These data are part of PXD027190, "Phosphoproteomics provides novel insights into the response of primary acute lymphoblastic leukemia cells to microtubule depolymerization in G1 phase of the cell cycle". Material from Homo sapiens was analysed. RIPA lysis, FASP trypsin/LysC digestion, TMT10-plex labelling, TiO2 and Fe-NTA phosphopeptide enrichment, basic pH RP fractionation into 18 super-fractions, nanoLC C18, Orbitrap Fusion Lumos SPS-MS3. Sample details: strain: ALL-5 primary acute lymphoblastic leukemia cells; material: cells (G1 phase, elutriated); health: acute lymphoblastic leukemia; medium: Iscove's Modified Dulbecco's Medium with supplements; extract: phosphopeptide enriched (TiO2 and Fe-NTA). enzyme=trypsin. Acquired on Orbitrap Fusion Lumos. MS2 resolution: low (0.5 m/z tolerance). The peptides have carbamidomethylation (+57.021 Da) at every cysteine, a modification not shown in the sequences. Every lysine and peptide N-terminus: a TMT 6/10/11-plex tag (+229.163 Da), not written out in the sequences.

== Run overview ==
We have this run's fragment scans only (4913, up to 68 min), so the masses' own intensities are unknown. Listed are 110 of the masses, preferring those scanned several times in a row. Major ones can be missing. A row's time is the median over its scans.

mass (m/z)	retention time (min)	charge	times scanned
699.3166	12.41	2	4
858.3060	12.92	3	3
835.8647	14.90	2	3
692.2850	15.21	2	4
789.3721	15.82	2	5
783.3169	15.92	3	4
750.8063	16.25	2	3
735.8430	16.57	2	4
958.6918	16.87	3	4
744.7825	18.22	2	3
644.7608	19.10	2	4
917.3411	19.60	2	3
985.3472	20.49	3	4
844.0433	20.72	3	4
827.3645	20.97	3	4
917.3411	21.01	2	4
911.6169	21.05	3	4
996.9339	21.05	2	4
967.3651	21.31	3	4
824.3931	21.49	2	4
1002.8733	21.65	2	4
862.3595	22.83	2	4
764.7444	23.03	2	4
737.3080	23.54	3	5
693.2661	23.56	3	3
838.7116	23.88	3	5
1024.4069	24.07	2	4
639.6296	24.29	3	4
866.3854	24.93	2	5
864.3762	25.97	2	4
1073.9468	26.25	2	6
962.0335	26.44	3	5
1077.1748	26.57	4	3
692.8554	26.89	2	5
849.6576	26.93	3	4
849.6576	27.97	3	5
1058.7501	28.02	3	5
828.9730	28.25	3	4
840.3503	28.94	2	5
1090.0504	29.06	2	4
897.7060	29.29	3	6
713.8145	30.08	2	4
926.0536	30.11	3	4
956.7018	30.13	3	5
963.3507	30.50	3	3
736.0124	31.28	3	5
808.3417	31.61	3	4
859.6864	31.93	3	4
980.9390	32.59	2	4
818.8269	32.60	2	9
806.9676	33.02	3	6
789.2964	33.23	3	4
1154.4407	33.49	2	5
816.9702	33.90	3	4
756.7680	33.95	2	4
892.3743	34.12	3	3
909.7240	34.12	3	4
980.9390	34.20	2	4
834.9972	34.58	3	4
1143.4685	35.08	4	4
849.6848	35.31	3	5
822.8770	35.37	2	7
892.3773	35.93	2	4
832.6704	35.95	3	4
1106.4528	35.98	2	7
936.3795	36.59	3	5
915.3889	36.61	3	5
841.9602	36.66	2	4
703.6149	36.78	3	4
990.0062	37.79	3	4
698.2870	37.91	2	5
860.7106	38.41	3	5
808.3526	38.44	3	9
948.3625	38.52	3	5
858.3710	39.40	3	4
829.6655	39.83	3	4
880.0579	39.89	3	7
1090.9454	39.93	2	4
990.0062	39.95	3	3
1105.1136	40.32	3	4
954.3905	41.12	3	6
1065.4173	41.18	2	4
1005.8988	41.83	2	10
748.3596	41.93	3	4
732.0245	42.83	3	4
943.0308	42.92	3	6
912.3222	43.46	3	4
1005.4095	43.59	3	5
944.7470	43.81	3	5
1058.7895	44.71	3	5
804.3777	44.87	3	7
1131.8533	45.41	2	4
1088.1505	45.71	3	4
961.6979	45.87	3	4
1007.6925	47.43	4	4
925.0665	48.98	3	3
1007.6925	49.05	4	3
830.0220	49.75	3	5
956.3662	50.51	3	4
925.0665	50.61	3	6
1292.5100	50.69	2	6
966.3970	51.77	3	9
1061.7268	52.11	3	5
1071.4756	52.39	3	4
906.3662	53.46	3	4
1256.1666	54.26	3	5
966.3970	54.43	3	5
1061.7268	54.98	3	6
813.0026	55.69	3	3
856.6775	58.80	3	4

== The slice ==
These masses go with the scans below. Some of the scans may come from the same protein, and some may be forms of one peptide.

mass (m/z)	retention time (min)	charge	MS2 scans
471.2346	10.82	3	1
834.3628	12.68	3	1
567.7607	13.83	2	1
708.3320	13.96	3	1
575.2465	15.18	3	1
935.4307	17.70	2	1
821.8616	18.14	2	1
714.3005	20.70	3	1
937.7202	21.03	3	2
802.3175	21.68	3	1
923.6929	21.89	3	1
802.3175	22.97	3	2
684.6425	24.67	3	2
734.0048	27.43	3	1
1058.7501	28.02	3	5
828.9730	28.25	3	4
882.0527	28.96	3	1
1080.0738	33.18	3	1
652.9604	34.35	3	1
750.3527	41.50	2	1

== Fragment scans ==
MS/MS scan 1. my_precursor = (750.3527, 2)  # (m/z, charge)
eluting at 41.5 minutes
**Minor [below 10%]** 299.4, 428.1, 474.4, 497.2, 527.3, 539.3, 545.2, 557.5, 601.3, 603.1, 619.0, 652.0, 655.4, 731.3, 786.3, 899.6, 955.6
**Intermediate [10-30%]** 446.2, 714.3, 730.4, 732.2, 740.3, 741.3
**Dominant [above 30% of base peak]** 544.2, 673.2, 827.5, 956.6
Possible identities:
#1 QNELLEPNS[+79.9663]F 0.90
Protein: ETS-related transcription factor Elf-1 (ELF1, P32519)
Fragment annotation: y4-H3PO4 (446.2), y4 (544.2), y4 iso1 (545.2), b3 (601.3), y5 (673.2), b4 (714.3), y6 (786.3), b5 (827.5), y7 (899.6), b6 (956.6)

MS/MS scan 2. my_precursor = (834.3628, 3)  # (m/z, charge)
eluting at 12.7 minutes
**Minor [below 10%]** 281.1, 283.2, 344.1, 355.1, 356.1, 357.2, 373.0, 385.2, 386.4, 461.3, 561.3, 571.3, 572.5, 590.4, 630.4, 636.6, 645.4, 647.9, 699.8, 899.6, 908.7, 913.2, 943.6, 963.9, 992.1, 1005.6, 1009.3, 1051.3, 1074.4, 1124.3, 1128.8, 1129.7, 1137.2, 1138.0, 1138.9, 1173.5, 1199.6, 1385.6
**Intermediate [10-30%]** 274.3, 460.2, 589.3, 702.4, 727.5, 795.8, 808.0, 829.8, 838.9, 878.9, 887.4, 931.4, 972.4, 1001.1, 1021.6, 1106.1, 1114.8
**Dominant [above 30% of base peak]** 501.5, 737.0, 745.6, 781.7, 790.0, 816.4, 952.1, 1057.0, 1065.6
Possible identities:
#1 RDEDGES[+79.9663]GGQRSEAEEGEVR 0.98
Protein: Band 4.1-like protein 1 (EPB41L1, Q9H4G0)
Fragment annotation: y2 (274.3), y3-H2O (385.2), b1 (386.4), y4 (460.2), y4 iso1 (461.3), y5-H2O (571.3), y5 (589.3), y5 iso1 (590.4), b3 (630.4), y11(2+) (645.4), b11-H3PO4(2+) (699.8), y13(2+) (702.4), b4-H2O (727.5), y14-H3PO4(2+) (737.0), b4 (745.6), b13-H3PO4(2+) (808.0), y16-H3PO4(2+) (829.8), y16(2+) (878.9), y17-H3PO4(2+) (887.4), b6 (931.4), y18-H3PO4(2+) (952.1), b16-H3PO4(2+) (972.4), y18-H2O(2+) (992.1), y18(2+) or b17-H3PO4(2+) (1001.1), y9 (1005.6), b16(2+) (1021.6), b18-H3PO4(2+) (1065.6), b18(2+) or b19-H3PO4(2+) (1114.8), y13-H2O (1385.6)

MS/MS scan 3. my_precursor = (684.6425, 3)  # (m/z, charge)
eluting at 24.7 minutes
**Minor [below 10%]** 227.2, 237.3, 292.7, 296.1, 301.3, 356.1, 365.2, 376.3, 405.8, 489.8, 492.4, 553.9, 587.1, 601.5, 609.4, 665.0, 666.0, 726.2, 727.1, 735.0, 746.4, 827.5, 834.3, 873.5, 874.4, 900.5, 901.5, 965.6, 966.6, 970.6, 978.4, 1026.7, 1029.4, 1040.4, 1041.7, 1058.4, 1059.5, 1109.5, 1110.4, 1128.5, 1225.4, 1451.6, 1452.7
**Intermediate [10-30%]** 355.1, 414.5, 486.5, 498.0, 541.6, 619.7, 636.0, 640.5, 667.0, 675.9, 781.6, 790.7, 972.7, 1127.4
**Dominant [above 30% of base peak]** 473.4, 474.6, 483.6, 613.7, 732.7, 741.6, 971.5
Possible identities:
#1 YADS[+79.9663]PGASS[+79.9663]PEQPK 0.95
Protein: ETS-related transcription factor Elf-1 (ELF1, P32519)
Fragment annotation: y2(2+) (237.3), y1 (376.3), y5(2+) (414.5), y2 (473.4), b7(2+) (486.5), y7-H3PO4(2+) (492.4), y6(2+) (498.0), y7(2+) (541.6), y3 (601.5), b9(2+) (613.7), b12-H3PO4(2+) (741.6), b4 (746.4), y13-H3PO4(2+) or b12-H2O(2+) (781.6), b12(2+) (790.7), y5 (827.5), b7-H3PO4 (873.5), b7-H3PO4 iso1 (874.4), b6 (900.5), b6 iso1 (901.5), b7 (971.5), b8-H2O (1040.4), b8 (1058.4), b8 iso1 (1059.5), b9-H3PO4 (1127.4), b9-H3PO4 iso1 (1128.5), b9 (1225.4), b11 (1451.6)

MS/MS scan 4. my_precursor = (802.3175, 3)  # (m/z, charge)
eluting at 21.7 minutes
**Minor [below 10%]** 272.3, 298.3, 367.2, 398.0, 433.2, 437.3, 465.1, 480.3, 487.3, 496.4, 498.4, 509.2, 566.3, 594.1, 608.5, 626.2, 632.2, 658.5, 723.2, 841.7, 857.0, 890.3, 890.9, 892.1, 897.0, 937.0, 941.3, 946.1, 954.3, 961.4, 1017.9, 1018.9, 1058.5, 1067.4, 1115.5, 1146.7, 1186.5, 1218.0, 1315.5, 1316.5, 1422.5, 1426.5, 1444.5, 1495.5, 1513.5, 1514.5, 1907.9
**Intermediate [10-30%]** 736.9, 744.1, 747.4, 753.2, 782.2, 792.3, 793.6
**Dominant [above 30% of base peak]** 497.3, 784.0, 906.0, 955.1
Possible identities:
#1 AADS[+79.9663]SDSDGAEES[+79.9663]PAEPGAPR 0.40
#2 AADSS[+79.9663]DSDGAEES[+79.9663]PAEPGAPR 0.35
#3 AADSSDS[+79.9663]DGAEES[+79.9663]PAEPGAPR 0.20
Protein: Intron Large complex component GCFC2 (GCFC2, P16383)
Fragment annotation (best match): y2 (272.3), b3 (487.3), y5 (497.3), y5 iso1 (498.4), b9-H3PO4(2+) (509.2), b11(2+) (658.5), y16-H3PO4(2+) (784.0), b15-H3PO4(2+) (841.7), b15(2+) (890.3), b16-H3PO4(2+) (906.0), b16(2+) (955.1), y9 (961.4), b19-H3PO4(2+) (1018.9), b9 (1115.5), b10 (1186.5), b11 (1315.5), b11 iso1 (1316.5), b12 (1444.5), b13-H3PO4 (1513.5), b13-H3PO4 iso1 (1514.5), b17-H3PO4 (1907.9)

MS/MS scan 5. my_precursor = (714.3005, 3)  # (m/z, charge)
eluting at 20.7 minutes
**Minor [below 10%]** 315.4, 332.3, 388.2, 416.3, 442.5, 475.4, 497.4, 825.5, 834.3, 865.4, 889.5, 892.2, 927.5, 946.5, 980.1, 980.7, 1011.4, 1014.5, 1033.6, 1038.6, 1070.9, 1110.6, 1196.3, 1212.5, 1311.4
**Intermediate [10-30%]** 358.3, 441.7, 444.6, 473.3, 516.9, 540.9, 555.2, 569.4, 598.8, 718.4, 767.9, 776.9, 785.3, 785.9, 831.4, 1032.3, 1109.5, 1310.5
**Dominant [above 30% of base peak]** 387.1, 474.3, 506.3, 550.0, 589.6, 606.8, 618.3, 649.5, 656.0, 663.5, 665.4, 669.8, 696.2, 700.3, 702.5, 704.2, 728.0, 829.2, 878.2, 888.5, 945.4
Possible identities:
#1 GAPS[+79.9663]QDDESGGIEDSPDR 0.99
Protein: Band 4.1-like protein 1 (EPB41L1, Q9H4G0)
Fragment annotation: b2 (358.3), y3 (387.1), y3 iso1 (388.2), y7(2+) (416.3), y9(2+) (473.3), y4 (474.3), y4 iso1 (475.4), y10(2+) (516.9), b9-H3PO4(2+) (550.0), b8(2+) (555.2), b9(2+) (598.8), b11-H3PO4(2+) (606.8), b10-H2O(2+) (618.3), b11(2+) (656.0), b12-H3PO4(2+) (663.5), y13(2+) (696.2), y6 (718.4), b13-H3PO4(2+) (728.0), b13-H2O(2+) (767.9), b13(2+) (776.9), b14-H3PO4(2+) (785.3), b14-H2O(2+) (825.5), b15-H3PO4(2+) (829.2), y7 (831.4), b14(2+) (834.3), b6 (865.4), b15(2+) (878.2), y8 (888.5), y8 iso1 (889.5), y9-H2O (927.5), y9 (945.4), y9 iso1 (946.5), b8-H3PO4 (1011.4), y10-H2O (1014.5), b8 (1109.5), b8 iso1 (1110.6), b11-H3PO4 (1212.5), b11 (1310.5), b11 iso1 (1311.4)

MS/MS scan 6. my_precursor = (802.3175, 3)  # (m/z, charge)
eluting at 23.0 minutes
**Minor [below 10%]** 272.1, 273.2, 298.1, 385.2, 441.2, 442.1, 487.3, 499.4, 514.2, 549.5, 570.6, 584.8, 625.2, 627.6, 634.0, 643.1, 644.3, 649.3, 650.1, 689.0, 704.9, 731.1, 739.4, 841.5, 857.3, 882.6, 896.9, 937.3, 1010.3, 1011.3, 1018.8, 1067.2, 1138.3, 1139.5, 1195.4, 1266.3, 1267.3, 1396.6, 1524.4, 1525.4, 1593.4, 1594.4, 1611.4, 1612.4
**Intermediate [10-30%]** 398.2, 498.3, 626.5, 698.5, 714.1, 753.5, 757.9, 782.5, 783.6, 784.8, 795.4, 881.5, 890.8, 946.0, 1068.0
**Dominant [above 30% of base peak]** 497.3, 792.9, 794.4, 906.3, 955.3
Possible identities:
#1 AADS[+79.9663]SDS[+79.9663]DGAEESPAEPGAPR 0.40
#2 AADSS[+79.9663]DS[+79.9663]DGAEESPAEPGAPR 0.35
#3 AADS[+79.9663]S[+79.9663]DSDGAEESPAEPGAPR 0.25
Protein: Intron Large complex component GCFC2 (GCFC2, P16383)
Fragment annotation (best match): y2 (272.1), y8(2+) (398.2), y9(2+) (441.2), b3 (487.3), y5 (497.3), y5 iso1 (498.3), y11(2+) (570.6), y6 (626.5), y6 iso1 (627.6), b11-H3PO4(2+) (649.3), b11(2+) (698.5), b12-H3PO4(2+) (714.1), y8 (794.4), y8 iso1 (795.4), b15-H3PO4(2+) (841.5), y9 (881.5), y9 iso1 (882.6), b15(2+) (890.8), b16-H3PO4(2+) (906.3), b16-H2O(2+) (946.0), b16(2+) (955.3), b8 (1138.3), y11 (1139.5), b9 (1195.4), b10 (1266.3), b10 iso1 (1267.3), b12 (1524.4), b12 iso1 (1525.4), b13 (1611.4), b13 iso1 (1612.4)

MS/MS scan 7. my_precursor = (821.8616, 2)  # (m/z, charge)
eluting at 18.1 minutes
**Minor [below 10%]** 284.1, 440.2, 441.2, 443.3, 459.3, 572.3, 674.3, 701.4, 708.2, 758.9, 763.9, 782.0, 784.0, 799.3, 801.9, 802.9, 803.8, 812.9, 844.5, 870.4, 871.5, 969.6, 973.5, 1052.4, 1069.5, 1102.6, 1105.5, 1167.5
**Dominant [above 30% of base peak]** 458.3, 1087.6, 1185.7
Possible identities:
#1 SGS[+79.9663]EEAVTDPGER 0.60
#2 S[+79.9663]GSEEAVTDPGER 0.40
Protein: Piezo-type mechanosensitive ion channel component 1 (PIEZO1, Q92508)
Fragment annotation (best match): y4-H2O (440.2), y4-NH3 (441.2), b3-H3PO4 (443.3), y4 (458.3), y4 iso1 (459.3), b4-H3PO4 (572.3), y6 (674.3), b5-H3PO4 (701.4), b5 (799.3), p-H2O(2+) (812.9), y8 (844.5), b6 (870.4), b7-H3PO4 (871.5), b7 (969.6), y9 (973.5), b9-H3PO4 (1087.6), y10 (1102.6), b9-H2O (1167.5), b9 (1185.7)

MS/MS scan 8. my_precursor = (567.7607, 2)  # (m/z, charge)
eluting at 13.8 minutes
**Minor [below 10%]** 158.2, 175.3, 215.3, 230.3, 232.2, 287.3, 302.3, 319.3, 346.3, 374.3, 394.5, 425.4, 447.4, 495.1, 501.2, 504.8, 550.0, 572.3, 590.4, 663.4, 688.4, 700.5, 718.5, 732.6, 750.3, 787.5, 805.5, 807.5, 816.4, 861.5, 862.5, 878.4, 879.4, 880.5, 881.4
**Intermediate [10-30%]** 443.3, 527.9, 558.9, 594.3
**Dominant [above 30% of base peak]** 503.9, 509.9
Possible identities:
#1 GSS[+79.9663]FQSGR 0.98
Protein: Exocyst complex component 2 (EXOC2, Q96KP1)
Fragment annotation: y2 (232.2), y3-NH3 (302.3), y3 (319.3), b2 (374.3), b3-H3PO4 (443.3), y4 (447.4), p-H2O(2+) (558.9), b4-H3PO4 (590.4), y5 (594.3), y6-H3PO4 (663.4), b4 (688.4), b5-H3PO4 (718.5), y7-H3PO4 (750.3), b6-H3PO4 (805.5), b5 (816.4), b7-H3PO4 (862.5)

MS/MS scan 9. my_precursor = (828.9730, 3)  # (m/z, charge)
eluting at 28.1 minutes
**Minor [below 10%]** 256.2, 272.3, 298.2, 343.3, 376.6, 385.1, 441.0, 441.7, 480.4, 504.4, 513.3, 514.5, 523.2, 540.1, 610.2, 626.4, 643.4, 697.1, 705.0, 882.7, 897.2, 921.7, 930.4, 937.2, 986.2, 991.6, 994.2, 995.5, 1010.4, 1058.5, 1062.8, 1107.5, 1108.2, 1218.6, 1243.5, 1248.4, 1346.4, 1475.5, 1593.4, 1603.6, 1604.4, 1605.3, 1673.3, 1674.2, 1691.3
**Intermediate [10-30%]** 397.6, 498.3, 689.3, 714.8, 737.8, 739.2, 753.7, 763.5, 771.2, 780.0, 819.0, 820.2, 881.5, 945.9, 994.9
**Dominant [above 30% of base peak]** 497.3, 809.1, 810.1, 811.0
Possible identities: none found

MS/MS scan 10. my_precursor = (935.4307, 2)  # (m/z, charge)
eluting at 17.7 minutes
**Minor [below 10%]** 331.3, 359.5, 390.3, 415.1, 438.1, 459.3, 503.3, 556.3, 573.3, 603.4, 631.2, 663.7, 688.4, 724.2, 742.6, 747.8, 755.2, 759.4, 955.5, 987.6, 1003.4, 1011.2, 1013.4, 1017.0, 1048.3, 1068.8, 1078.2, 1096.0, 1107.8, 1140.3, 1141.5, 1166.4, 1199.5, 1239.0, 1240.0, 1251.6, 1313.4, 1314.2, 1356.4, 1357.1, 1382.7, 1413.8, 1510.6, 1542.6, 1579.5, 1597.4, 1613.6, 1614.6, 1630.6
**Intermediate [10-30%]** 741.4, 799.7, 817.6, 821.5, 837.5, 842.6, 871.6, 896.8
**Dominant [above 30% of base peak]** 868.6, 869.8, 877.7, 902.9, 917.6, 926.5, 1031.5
Possible identities:
#1 EGSQGELTPANS[+79.9663]QSR 0.90
#2 EGSQGELTPANSQS[+79.9663]R 0.10
Protein: COP9 signalosome complex subunit 1 (GPS1, Q13098)
Fragment annotation (best match): a1 (331.3), y3 (390.3), y4-H3PO4 (459.3), b3 (503.3), y5-H3PO4 (573.3), a4 (603.4), b4 (631.2), b5 (688.4), y6-H2O (724.2), y7-H3PO4 (741.4), y7-H3PO4 iso1 (742.6), b6-H2O or b14-H3PO4(2+) (799.7), b6 (817.6), y7-H2O (821.5), y8-H3PO4 (842.6), p-H2O(2+) (926.5), y9-H3PO4 (955.5), b8-H2O (1013.4), b8 (1031.5), y11-H3PO4 (1141.5), b12-H3PO4 (1382.7), y14-H3PO4 (1413.8), b13-H3PO4 (1510.6)

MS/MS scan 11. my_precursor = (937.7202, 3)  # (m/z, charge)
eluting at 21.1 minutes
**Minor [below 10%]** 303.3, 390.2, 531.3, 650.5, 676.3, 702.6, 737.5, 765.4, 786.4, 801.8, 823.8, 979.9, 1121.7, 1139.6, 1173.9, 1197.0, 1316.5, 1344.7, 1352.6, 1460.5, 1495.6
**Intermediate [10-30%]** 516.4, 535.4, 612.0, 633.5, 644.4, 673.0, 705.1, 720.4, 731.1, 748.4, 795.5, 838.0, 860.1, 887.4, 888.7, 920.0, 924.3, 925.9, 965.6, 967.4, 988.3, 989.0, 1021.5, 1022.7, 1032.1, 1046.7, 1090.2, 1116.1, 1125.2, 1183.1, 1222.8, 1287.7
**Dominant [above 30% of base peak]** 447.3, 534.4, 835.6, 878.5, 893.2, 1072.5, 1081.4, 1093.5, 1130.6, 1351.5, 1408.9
Possible identities:
#1 GTM[+15.9949]DDISQEEGSS[+79.9663]QGEDSVSGSQR 0.95
Protein: Structural maintenance of chromosomes protein 1A (SMC1A, Q14683)
Fragment annotation: y2 (303.3), y3 (390.2), y4 (447.3), y5-H2O (516.4), y5 (534.4), b9(2+) (612.0), y6 (633.5), b11(2+) (705.1), y7 (720.4), y14(2+) (731.1), a5 (737.5), b12(2+) (748.4), b5 (765.4), y15-H2O(2+) (786.4), y15(2+) (795.5), y8 (835.6), y16(2+) (860.1), b6 (878.5), y17(2+) or b15(2+) (924.3), b7 (965.6), y18(2+) (967.4), b16-H2O(2+) (979.9), b16(2+) (989.0), y10 (1021.5), b17(2+) (1046.7), y20-H2O(2+) (1072.5), y20(2+) (1081.4), b18(2+) or y21-H3PO4(2+) (1090.2), b8 (1093.5), b20-H2O(2+) (1173.9), b20(2+) (1183.1), b9 (1222.8), y12 (1316.5), b10 (1351.5), b10 iso1 (1352.6), b11 (1408.9), y14 (1460.5), b12 (1495.6)

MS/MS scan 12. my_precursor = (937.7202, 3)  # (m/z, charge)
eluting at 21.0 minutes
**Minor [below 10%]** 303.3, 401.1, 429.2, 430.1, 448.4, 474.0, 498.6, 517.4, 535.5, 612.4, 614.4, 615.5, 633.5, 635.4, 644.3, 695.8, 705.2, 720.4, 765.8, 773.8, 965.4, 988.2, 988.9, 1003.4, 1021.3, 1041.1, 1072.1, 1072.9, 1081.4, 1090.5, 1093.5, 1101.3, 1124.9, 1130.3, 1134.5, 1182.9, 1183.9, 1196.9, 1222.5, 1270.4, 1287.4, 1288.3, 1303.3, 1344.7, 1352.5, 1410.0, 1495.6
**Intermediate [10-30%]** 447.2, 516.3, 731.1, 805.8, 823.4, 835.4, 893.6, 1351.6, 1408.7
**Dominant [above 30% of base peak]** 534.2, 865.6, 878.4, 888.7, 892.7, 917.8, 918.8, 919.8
Same precursor as scan 11 and at about the same time. Recurring here: that scan's b16(2+), b20(2+), y4, y5, y7, y8, y10 and y14(2+).
Possible identities:
#1 GTM[+15.9949]DDISQEEGSS[+79.9663]QGEDSVSGSQR 0.75
#2 GTM[+15.9949]DDISQEEGS[+79.9663]SQGEDSVSGSQR 0.25
Protein: Structural maintenance of chromosomes protein 1A (SMC1A, Q14683)
Fragment annotation (best match): y4-H2O (429.2), y4 (447.2), y5-H2O (516.3), y5-H2O iso1 (517.4), y5 (534.2), y7 (720.4), y14(2+) (731.1), y8 (835.4), b6 (878.4), b7 (965.4), b16(2+) (988.9), y10-H2O (1003.4), y10 (1021.3), b18-H3PO4(2+) (1041.1), b8 (1093.5), b20(2+) (1182.9), b9 (1222.5), b10 (1351.6), b10 iso1 (1352.5), b11 (1408.7), b12 (1495.6)

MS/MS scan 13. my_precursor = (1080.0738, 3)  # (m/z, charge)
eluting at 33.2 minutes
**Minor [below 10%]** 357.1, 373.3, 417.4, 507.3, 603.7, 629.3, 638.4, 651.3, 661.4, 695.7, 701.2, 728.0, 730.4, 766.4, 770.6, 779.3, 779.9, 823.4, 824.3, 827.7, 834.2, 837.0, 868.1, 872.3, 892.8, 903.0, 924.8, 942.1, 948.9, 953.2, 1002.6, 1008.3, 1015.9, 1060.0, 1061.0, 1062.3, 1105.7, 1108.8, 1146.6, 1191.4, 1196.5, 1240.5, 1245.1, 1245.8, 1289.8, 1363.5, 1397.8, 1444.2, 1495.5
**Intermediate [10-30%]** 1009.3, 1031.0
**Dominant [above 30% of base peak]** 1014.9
Possible identities:
#1 EGMNPS[+79.9663]YDEYADS[+79.9663]DEDQHDAYLER 0.55
#2 EGMNPSYDEY[+79.9663]ADS[+79.9663]DEDQHDAYLER 0.35
#3 EGMNPSY[+79.9663]DEYADS[+79.9663]DEDQHDAYLER 0.05
Protein: FACT complex subunit SSRP1 (SSRP1, Q08945)
Fragment annotation (best match): y5 (651.3), b4 (661.4), y14(2+) (872.3), y16-H2O(2+) (1009.3)

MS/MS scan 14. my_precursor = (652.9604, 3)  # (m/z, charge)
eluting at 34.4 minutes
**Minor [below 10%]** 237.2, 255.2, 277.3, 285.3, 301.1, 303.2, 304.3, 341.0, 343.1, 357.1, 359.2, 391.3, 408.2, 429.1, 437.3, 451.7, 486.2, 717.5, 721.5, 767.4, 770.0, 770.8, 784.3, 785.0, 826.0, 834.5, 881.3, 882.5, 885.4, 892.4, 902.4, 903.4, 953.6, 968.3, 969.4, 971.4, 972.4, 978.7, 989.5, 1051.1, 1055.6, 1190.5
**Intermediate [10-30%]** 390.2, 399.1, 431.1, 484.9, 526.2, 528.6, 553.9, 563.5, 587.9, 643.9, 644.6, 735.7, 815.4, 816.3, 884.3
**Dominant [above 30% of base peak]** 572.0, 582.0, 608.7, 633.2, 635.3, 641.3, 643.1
Possible identities:
#1 SFS[+79.9663]LASSSNS[+79.9663]PISQR 0.55
#2 S[+79.9663]FSLASSSNS[+79.9663]PISQR 0.45
Protein: Oxysterol-binding protein-related protein 11 (OSBPL11, Q9BXB4)
Fragment annotation (best match): y2 (303.2), y3 (390.2), y3 iso1 (391.3), y8(2+) (484.9), y9(2+) (528.6), y10(2+) (572.0), b5-H3PO4 (717.5), b12-H3PO4(2+) (735.7), y6 (767.4), b12(2+) (784.3), b5 (815.4), b5 iso1 (816.3), y7 (881.3), b6-H2O (884.3), b6-H2O iso1 (885.4), b6 (902.4), b6 iso1 (903.4), y8 (968.3), y8 iso1 (969.4), b7-H2O (971.4), b7-H2O iso1 (972.4), b7 (989.5), b9 (1190.5)

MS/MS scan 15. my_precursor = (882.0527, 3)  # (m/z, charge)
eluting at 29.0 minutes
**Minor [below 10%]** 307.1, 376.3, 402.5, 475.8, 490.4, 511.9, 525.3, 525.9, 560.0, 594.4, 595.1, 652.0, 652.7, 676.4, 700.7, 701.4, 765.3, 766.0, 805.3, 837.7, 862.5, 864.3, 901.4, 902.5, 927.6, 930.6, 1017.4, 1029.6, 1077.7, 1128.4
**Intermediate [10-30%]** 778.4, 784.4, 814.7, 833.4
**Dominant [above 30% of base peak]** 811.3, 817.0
Possible identities:
#1 SKEFVS[+79.9663]S[+79.9663]DESSS[+79.9663]GENK 0.55
#2 SKEFVS[+79.9663]S[+79.9663]DESS[+79.9663]SGENK 0.15
Protein: FACT complex subunit SSRP1 (SSRP1, Q08945), if the peptide is right
Fragment annotation (best match): b3(2+) (402.5), b6-H3PO4(2+) (560.0), y4 (676.4), b9-H3PO4(2+) (765.3), b9(2+) (814.7), b11(2+) (901.4)

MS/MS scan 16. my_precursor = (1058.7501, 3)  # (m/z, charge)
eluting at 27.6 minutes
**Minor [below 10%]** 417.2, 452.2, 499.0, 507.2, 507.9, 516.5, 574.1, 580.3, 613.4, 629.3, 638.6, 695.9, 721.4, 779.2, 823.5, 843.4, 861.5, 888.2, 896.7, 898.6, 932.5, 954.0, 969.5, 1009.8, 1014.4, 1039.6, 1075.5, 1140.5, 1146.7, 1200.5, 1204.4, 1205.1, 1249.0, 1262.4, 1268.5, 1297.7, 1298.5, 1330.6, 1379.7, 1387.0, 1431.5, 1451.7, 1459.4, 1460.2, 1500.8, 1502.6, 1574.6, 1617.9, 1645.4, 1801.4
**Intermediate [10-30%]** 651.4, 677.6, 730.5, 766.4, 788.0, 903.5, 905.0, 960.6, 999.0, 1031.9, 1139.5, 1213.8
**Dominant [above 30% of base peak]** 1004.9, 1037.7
Possible identities:
#1 EGM[+15.9949]NPSYDEYADS[+79.9663]DEDQHDAYLER 0.99
Protein: FACT complex subunit SSRP1 (SSRP1, Q08945)
Fragment annotation: y3 (417.2), y7(2+) (452.2), y8(2+) (516.5), y9(2+) (574.1), y4 (580.3), y10(2+) (638.6), y5 (651.4), b4 (677.6), y11(2+) (695.9), y12-H3PO4(2+) (730.5), y6 (766.4), y12(2+) (779.2), y13-H3PO4(2+) (788.0), y14-H3PO4(2+) (823.5), b6-H2O (843.4), b6 (861.5), y7 (903.5), y15-H3PO4(2+) (905.0), y15(2+) (954.0), y16-H3PO4(2+) (969.5), y16-H2O(2+) or y16-NH3(2+) (1009.8), y8-NH3 (1014.4), b8 (1139.5), b8 iso1 (1140.5), y9 (1146.7), y20-H3PO4(2+) (1200.5), b18(2+) (1205.1), b19-H3PO4(2+) (1213.8), b20-H3PO4(2+) (1249.0), b19(2+) (1262.4), b9 (1268.5), b21-H3PO4(2+) (1330.6), b21(2+) (1379.7), b22-H3PO4(2+) (1387.0), b10 (1431.5), b23-H3PO4(2+) (1451.7), b23(2+) (1500.8), b11 (1502.6), y13-H3PO4 (1574.6), b12 (1617.9)

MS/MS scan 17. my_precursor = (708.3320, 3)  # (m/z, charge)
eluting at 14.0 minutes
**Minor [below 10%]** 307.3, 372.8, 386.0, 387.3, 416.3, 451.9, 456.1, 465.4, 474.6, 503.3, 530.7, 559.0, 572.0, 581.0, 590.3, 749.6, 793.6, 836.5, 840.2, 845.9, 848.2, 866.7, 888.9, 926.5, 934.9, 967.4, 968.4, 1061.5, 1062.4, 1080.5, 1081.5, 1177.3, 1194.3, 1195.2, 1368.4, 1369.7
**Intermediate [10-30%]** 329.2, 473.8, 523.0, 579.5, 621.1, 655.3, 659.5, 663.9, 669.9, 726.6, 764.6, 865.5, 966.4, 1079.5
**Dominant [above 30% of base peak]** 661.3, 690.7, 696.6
Possible identities:
#1 RTTS[+79.9663]SSDLTTSSSSSGPR 0.40
#2 RTTSS[+79.9663]SDLTTSSSSSGPR 0.25
#3 RT[+79.9663]TSSSDLTTSSSSSGPR 0.10
#4 RTT[+79.9663]SSSDLTTSSSSSGPR 0.10
Protein: DDB1- and CUL4-associated factor 10 (DCAF10, Q5QP82)
Fragment annotation (best match): y3 (329.2), b5-H3PO4(2+) (372.8), b6(2+) (465.4), b7-H3PO4(2+) (473.8), y5 (503.3), b7(2+) (523.0), b8-H3PO4(2+) (530.7), b8(2+) (579.5), b9-H3PO4(2+) (581.0), y6 (590.3), b9-H2O(2+) (621.1), y9 (865.5), y10 (966.4), y10 iso1 (967.4), y11-H2O (1061.5), y11-H2O iso1 (1062.4), y11 (1079.5), y11 iso1 (1080.5)

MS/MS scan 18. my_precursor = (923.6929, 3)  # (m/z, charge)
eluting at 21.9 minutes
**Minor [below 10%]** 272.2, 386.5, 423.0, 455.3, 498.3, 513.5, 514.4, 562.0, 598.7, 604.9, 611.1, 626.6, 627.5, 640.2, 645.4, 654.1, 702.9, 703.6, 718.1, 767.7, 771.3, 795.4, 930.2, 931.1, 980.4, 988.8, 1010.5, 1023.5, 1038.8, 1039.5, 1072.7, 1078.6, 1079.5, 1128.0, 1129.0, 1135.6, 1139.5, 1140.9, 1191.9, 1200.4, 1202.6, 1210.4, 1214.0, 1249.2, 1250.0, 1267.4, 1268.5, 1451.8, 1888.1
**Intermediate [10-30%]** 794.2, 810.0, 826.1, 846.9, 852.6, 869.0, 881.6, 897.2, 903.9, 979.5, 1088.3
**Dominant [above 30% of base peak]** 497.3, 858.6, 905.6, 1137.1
Possible identities:
#1 QRAADS[+79.9663]S[+79.9663]DS[+79.9663]DGAEESPAEPGAPR 0.95
Protein: Intron Large complex component GCFC2 (GCFC2, P16383)
Fragment annotation: y5 (497.3), y5 iso1 (498.3), b2 (514.4), b9-H3PO4(2+) (645.4), b10-H3PO4(2+) (702.9), y8 (794.2), y8 iso1 (795.4), y9 (881.6), b15-H2O(2+) (979.5), y10 (1010.5), b17-H3PO4(2+) (1023.5), y21-H3PO4(2+) (1079.5), b7-NH3 or b18-H3PO4(2+) (1088.3), b18-H2O(2+) (1128.0), b18(2+) (1137.1), y11 (1139.5), b21-H3PO4(2+) (1200.4), y12 (1210.4), y13 (1267.4)

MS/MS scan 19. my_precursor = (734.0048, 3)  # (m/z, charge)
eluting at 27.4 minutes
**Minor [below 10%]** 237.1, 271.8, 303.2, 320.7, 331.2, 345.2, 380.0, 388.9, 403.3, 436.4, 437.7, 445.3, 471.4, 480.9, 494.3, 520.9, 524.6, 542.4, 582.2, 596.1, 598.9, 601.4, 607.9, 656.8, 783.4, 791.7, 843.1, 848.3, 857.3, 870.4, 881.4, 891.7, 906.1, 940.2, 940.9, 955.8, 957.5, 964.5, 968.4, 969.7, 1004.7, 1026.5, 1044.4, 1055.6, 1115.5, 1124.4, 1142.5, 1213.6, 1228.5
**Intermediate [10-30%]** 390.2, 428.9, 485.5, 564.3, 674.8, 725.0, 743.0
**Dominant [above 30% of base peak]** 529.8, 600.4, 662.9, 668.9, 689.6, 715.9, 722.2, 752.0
Possible identities:
#1 SRS[+79.9663]FSLASSSNS[+79.9663]PISQR 0.50
#2 S[+79.9663]RSFSLASSSNS[+79.9663]PISQR 0.45
Protein: Oxysterol-binding protein-related protein 11 (OSBPL11, Q9BXB4)
Fragment annotation (best match): b3-H3PO4(2+) (271.8), y2 (303.2), b3(2+) (320.7), b4-H3PO4(2+) (345.2), b5-H3PO4(2+) (388.9), y3 (390.2), b5-H2O(2+) (428.9), b5(2+) (437.7), b7-H3PO4(2+) (480.9), b6(2+) (494.3), b8-H3PO4(2+) (524.6), b7(2+) (529.8), b3-H3PO4 (542.4), b8-H2O(2+) (564.3), y5 (600.4), y5 iso1 (601.4), b4-H3PO4 (689.6), b12-H3PO4(2+) (752.0), y7-H3PO4 (783.4), b14-H3PO4(2+) or b5-NH3 (857.3), y8-H3PO4 (870.4), y7 (881.4), b14(2+) (906.1), y9-H3PO4 (957.5), b16-H3PO4(2+) (964.5), y8 (968.4), y10-H3PO4 (1044.4), y9 (1055.6), y11-H3PO4 (1115.5), y10 (1142.5), y11 (1213.6), y12-H3PO4 (1228.5)

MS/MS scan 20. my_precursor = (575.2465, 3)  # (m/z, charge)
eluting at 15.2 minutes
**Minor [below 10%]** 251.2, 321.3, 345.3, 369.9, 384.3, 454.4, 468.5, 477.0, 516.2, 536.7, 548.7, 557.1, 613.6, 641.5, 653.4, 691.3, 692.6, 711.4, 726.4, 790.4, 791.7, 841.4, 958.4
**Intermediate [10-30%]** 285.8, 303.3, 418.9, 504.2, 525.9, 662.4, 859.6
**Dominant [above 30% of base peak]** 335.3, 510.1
Possible identities:
#1 DRS[+79.9663]VS[+79.9663]VDSGEQR 0.98
Protein: B-cell CLL/lymphoma 9-like protein (BCL9L, Q86UU0)
Fragment annotation: b3-H3PO4(2+) (285.8), y2 (303.3), b1 (345.3), b5-H3PO4(2+) (418.9), b6-H3PO4(2+) (468.5), b7-H3PO4(2+) (525.9), b10-H3PO4(2+) (662.4), y6 (691.3), b10(2+) (711.4), y7 (790.4), y8-H3PO4 (859.6), y9-H3PO4 (958.4)

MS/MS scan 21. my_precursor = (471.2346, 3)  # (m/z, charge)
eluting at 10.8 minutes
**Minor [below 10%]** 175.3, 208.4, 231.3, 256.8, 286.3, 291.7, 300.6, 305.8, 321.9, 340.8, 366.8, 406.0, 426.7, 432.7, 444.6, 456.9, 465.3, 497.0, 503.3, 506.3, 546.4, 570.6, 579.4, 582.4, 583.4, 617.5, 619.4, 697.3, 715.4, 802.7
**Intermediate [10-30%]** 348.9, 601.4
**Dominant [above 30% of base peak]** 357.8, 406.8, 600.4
Possible identities:
#1 RGS[+79.9663]SDPTVQR 0.90
#2 RGSS[+79.9663]DPTVQR 0.05
Protein: Protein CLEC16A (CLEC16A, Q2KHT3)
Fragment annotation (best match): y1 (175.3), b3-H3PO4(2+) (256.8), b3(2+) (305.8), b5-H3PO4(2+) (357.8), b5(2+) (406.8), b7-H2O(2+) (497.0), b9-H3PO4(2+) (570.6), y5 (600.4), y5 iso1 (601.4), y6 (715.4), y7 (802.7)

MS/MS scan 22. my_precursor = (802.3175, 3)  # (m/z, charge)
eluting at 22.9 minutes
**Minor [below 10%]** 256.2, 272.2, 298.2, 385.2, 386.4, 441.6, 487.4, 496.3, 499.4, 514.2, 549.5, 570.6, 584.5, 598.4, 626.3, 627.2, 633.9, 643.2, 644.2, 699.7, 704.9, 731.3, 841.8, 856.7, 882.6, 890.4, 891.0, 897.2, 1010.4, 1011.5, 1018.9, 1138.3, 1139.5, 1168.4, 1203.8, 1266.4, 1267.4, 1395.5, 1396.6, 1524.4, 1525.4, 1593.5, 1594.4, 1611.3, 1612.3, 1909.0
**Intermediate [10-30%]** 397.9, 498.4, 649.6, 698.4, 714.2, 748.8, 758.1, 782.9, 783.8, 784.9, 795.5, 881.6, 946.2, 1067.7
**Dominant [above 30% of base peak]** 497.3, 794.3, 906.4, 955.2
Relative to scan 18, this peptide measures about 364.13 Da lighter. Shared peaks include scan 18's y5, y8 and y10. Moved by the same mass, divided by the ion's charge: scan 18's b18(2+) to 955.2 (b16(2+) here).
Possible identities:
#1 AADS[+79.9663]SDS[+79.9663]DGAEESPAEPGAPR 0.50
#2 AADSS[+79.9663]DS[+79.9663]DGAEESPAEPGAPR 0.45
Protein: Intron Large complex component GCFC2 (GCFC2, P16383)
Fragment annotation (best match): y2 (272.2), y8(2+) (397.9), b3 (487.4), y5 (497.3), y5 iso1 (498.4), y11(2+) (570.6), b10-H3PO4(2+) (584.5), y6 (626.3), y6 iso1 (627.2), b10(2+) (633.9), b5-H3PO4 (643.2), b5-H3PO4 iso1 (644.2), b11-H3PO4(2+) (649.6), b11(2+) (698.4), b12-H3PO4(2+) (714.2), b6-H3PO4 (758.1), y8 (794.3), y8 iso1 (795.5), y9 or b15-H2O(2+) (881.6), b15(2+) (890.4), b16(2+) (955.2), y10 (1010.4), y10 iso1 (1011.5), b19(2+) (1067.7), b8 (1138.3), b10-H3PO4 (1168.4), b10 (1266.4), b11 (1395.5), b11 iso1 (1396.6), b12 (1524.4), b12 iso1 (1525.4), b13-H2O (1593.5), b13-H2O iso1 (1594.4), b13 (1611.3)

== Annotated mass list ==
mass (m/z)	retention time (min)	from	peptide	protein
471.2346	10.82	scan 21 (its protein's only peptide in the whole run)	RGS[+79.9663]SDPTVQR (site uncertain)	CLEC16A (rests on one peptide)
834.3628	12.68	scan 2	RDEDGES[+79.9663]GGQRSEAEEGEVR	EPB41L1
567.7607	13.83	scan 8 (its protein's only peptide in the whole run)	GSS[+79.9663]FQSGR	EXOC2 (rests on one peptide)
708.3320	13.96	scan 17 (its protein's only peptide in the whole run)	RTTS[+79.9663]SSDLTTSSSSSGPR (site uncertain)	DCAF10 (rests on one peptide)
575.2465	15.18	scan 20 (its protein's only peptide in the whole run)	DRS[+79.9663]VS[+79.9663]VDSGEQR	BCL9L (rests on one peptide)
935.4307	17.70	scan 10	EGSQGELTPANS[+79.9663]QSR (site uncertain)	GPS1
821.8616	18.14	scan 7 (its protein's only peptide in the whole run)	SGS[+79.9663]EEAVTDPGER (site uncertain)	PIEZO1 (rests on one peptide)
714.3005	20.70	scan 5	GAPS[+79.9663]QDDESGGIEDSPDR	EPB41L1
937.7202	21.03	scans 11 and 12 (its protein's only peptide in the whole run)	GTM[+15.9949]DDISQEEGSS[+79.9663]QGEDSVSGSQR	SMC1A (rests on one peptide)
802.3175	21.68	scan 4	AADS[+79.9663]SDSDGAEES[+79.9663]PAEPGAPR (site uncertain)	GCFC2
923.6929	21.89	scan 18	QRAADS[+79.9663]S[+79.9663]DS[+79.9663]DGAEESPAEPGAPR	GCFC2
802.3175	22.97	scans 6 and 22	AADS[+79.9663]SDS[+79.9663]DGAEESPAEPGAPR (site uncertain)	GCFC2
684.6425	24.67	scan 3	YADS[+79.9663]PGASS[+79.9663]PEQPK	ELF1
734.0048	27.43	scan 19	SRS[+79.9663]FSLASSSNS[+79.9663]PISQR (site uncertain)	OSBPL11
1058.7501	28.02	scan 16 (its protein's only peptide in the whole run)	EGM[+15.9949]NPSYDEYADS[+79.9663]DEDQHDAYLER	SSRP1 (rests on one peptide)
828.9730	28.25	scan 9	unknown	-
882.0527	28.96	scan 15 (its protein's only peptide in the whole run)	SKEFVS[+79.9663]S[+79.9663]DESSS[+79.9663]GENK (uncertain)	SSRP1, if the peptide is right (rests on one peptide)
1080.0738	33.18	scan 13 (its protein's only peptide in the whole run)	EGMNPS[+79.9663]YDEYADS[+79.9663]DEDQHDAYLER (site uncertain)	SSRP1 (rests on one peptide)
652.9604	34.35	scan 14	SFS[+79.9663]LASSSNS[+79.9663]PISQR (site uncertain)	OSBPL11
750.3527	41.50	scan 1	QNELLEPNS[+79.9663]F	ELF1

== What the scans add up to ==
- Scans 1 and 3: 2 peptides of ETS-related transcription factor Elf-1 (ELF1, P32519). These scans cover residues 160-173 and 610-619 of its 619 residues.
- Scans 2 and 5: 2 peptides of Band 4.1-like protein 1 (EPB41L1, Q9H4G0). These scans cover residues 455-474 and 664-681 of its 881 residues.
- Scans 4, 6, 18 and 22: 2 peptides of Intron Large complex component GCFC2 (GCFC2, P16383). These scans cover residues 11-33 of its 781 residues.
- Scans 14 and 19: 2 peptides of Oxysterol-binding protein-related protein 11 (OSBPL11, Q9BXB4). These scans cover residues 170-186 of its 747 residues.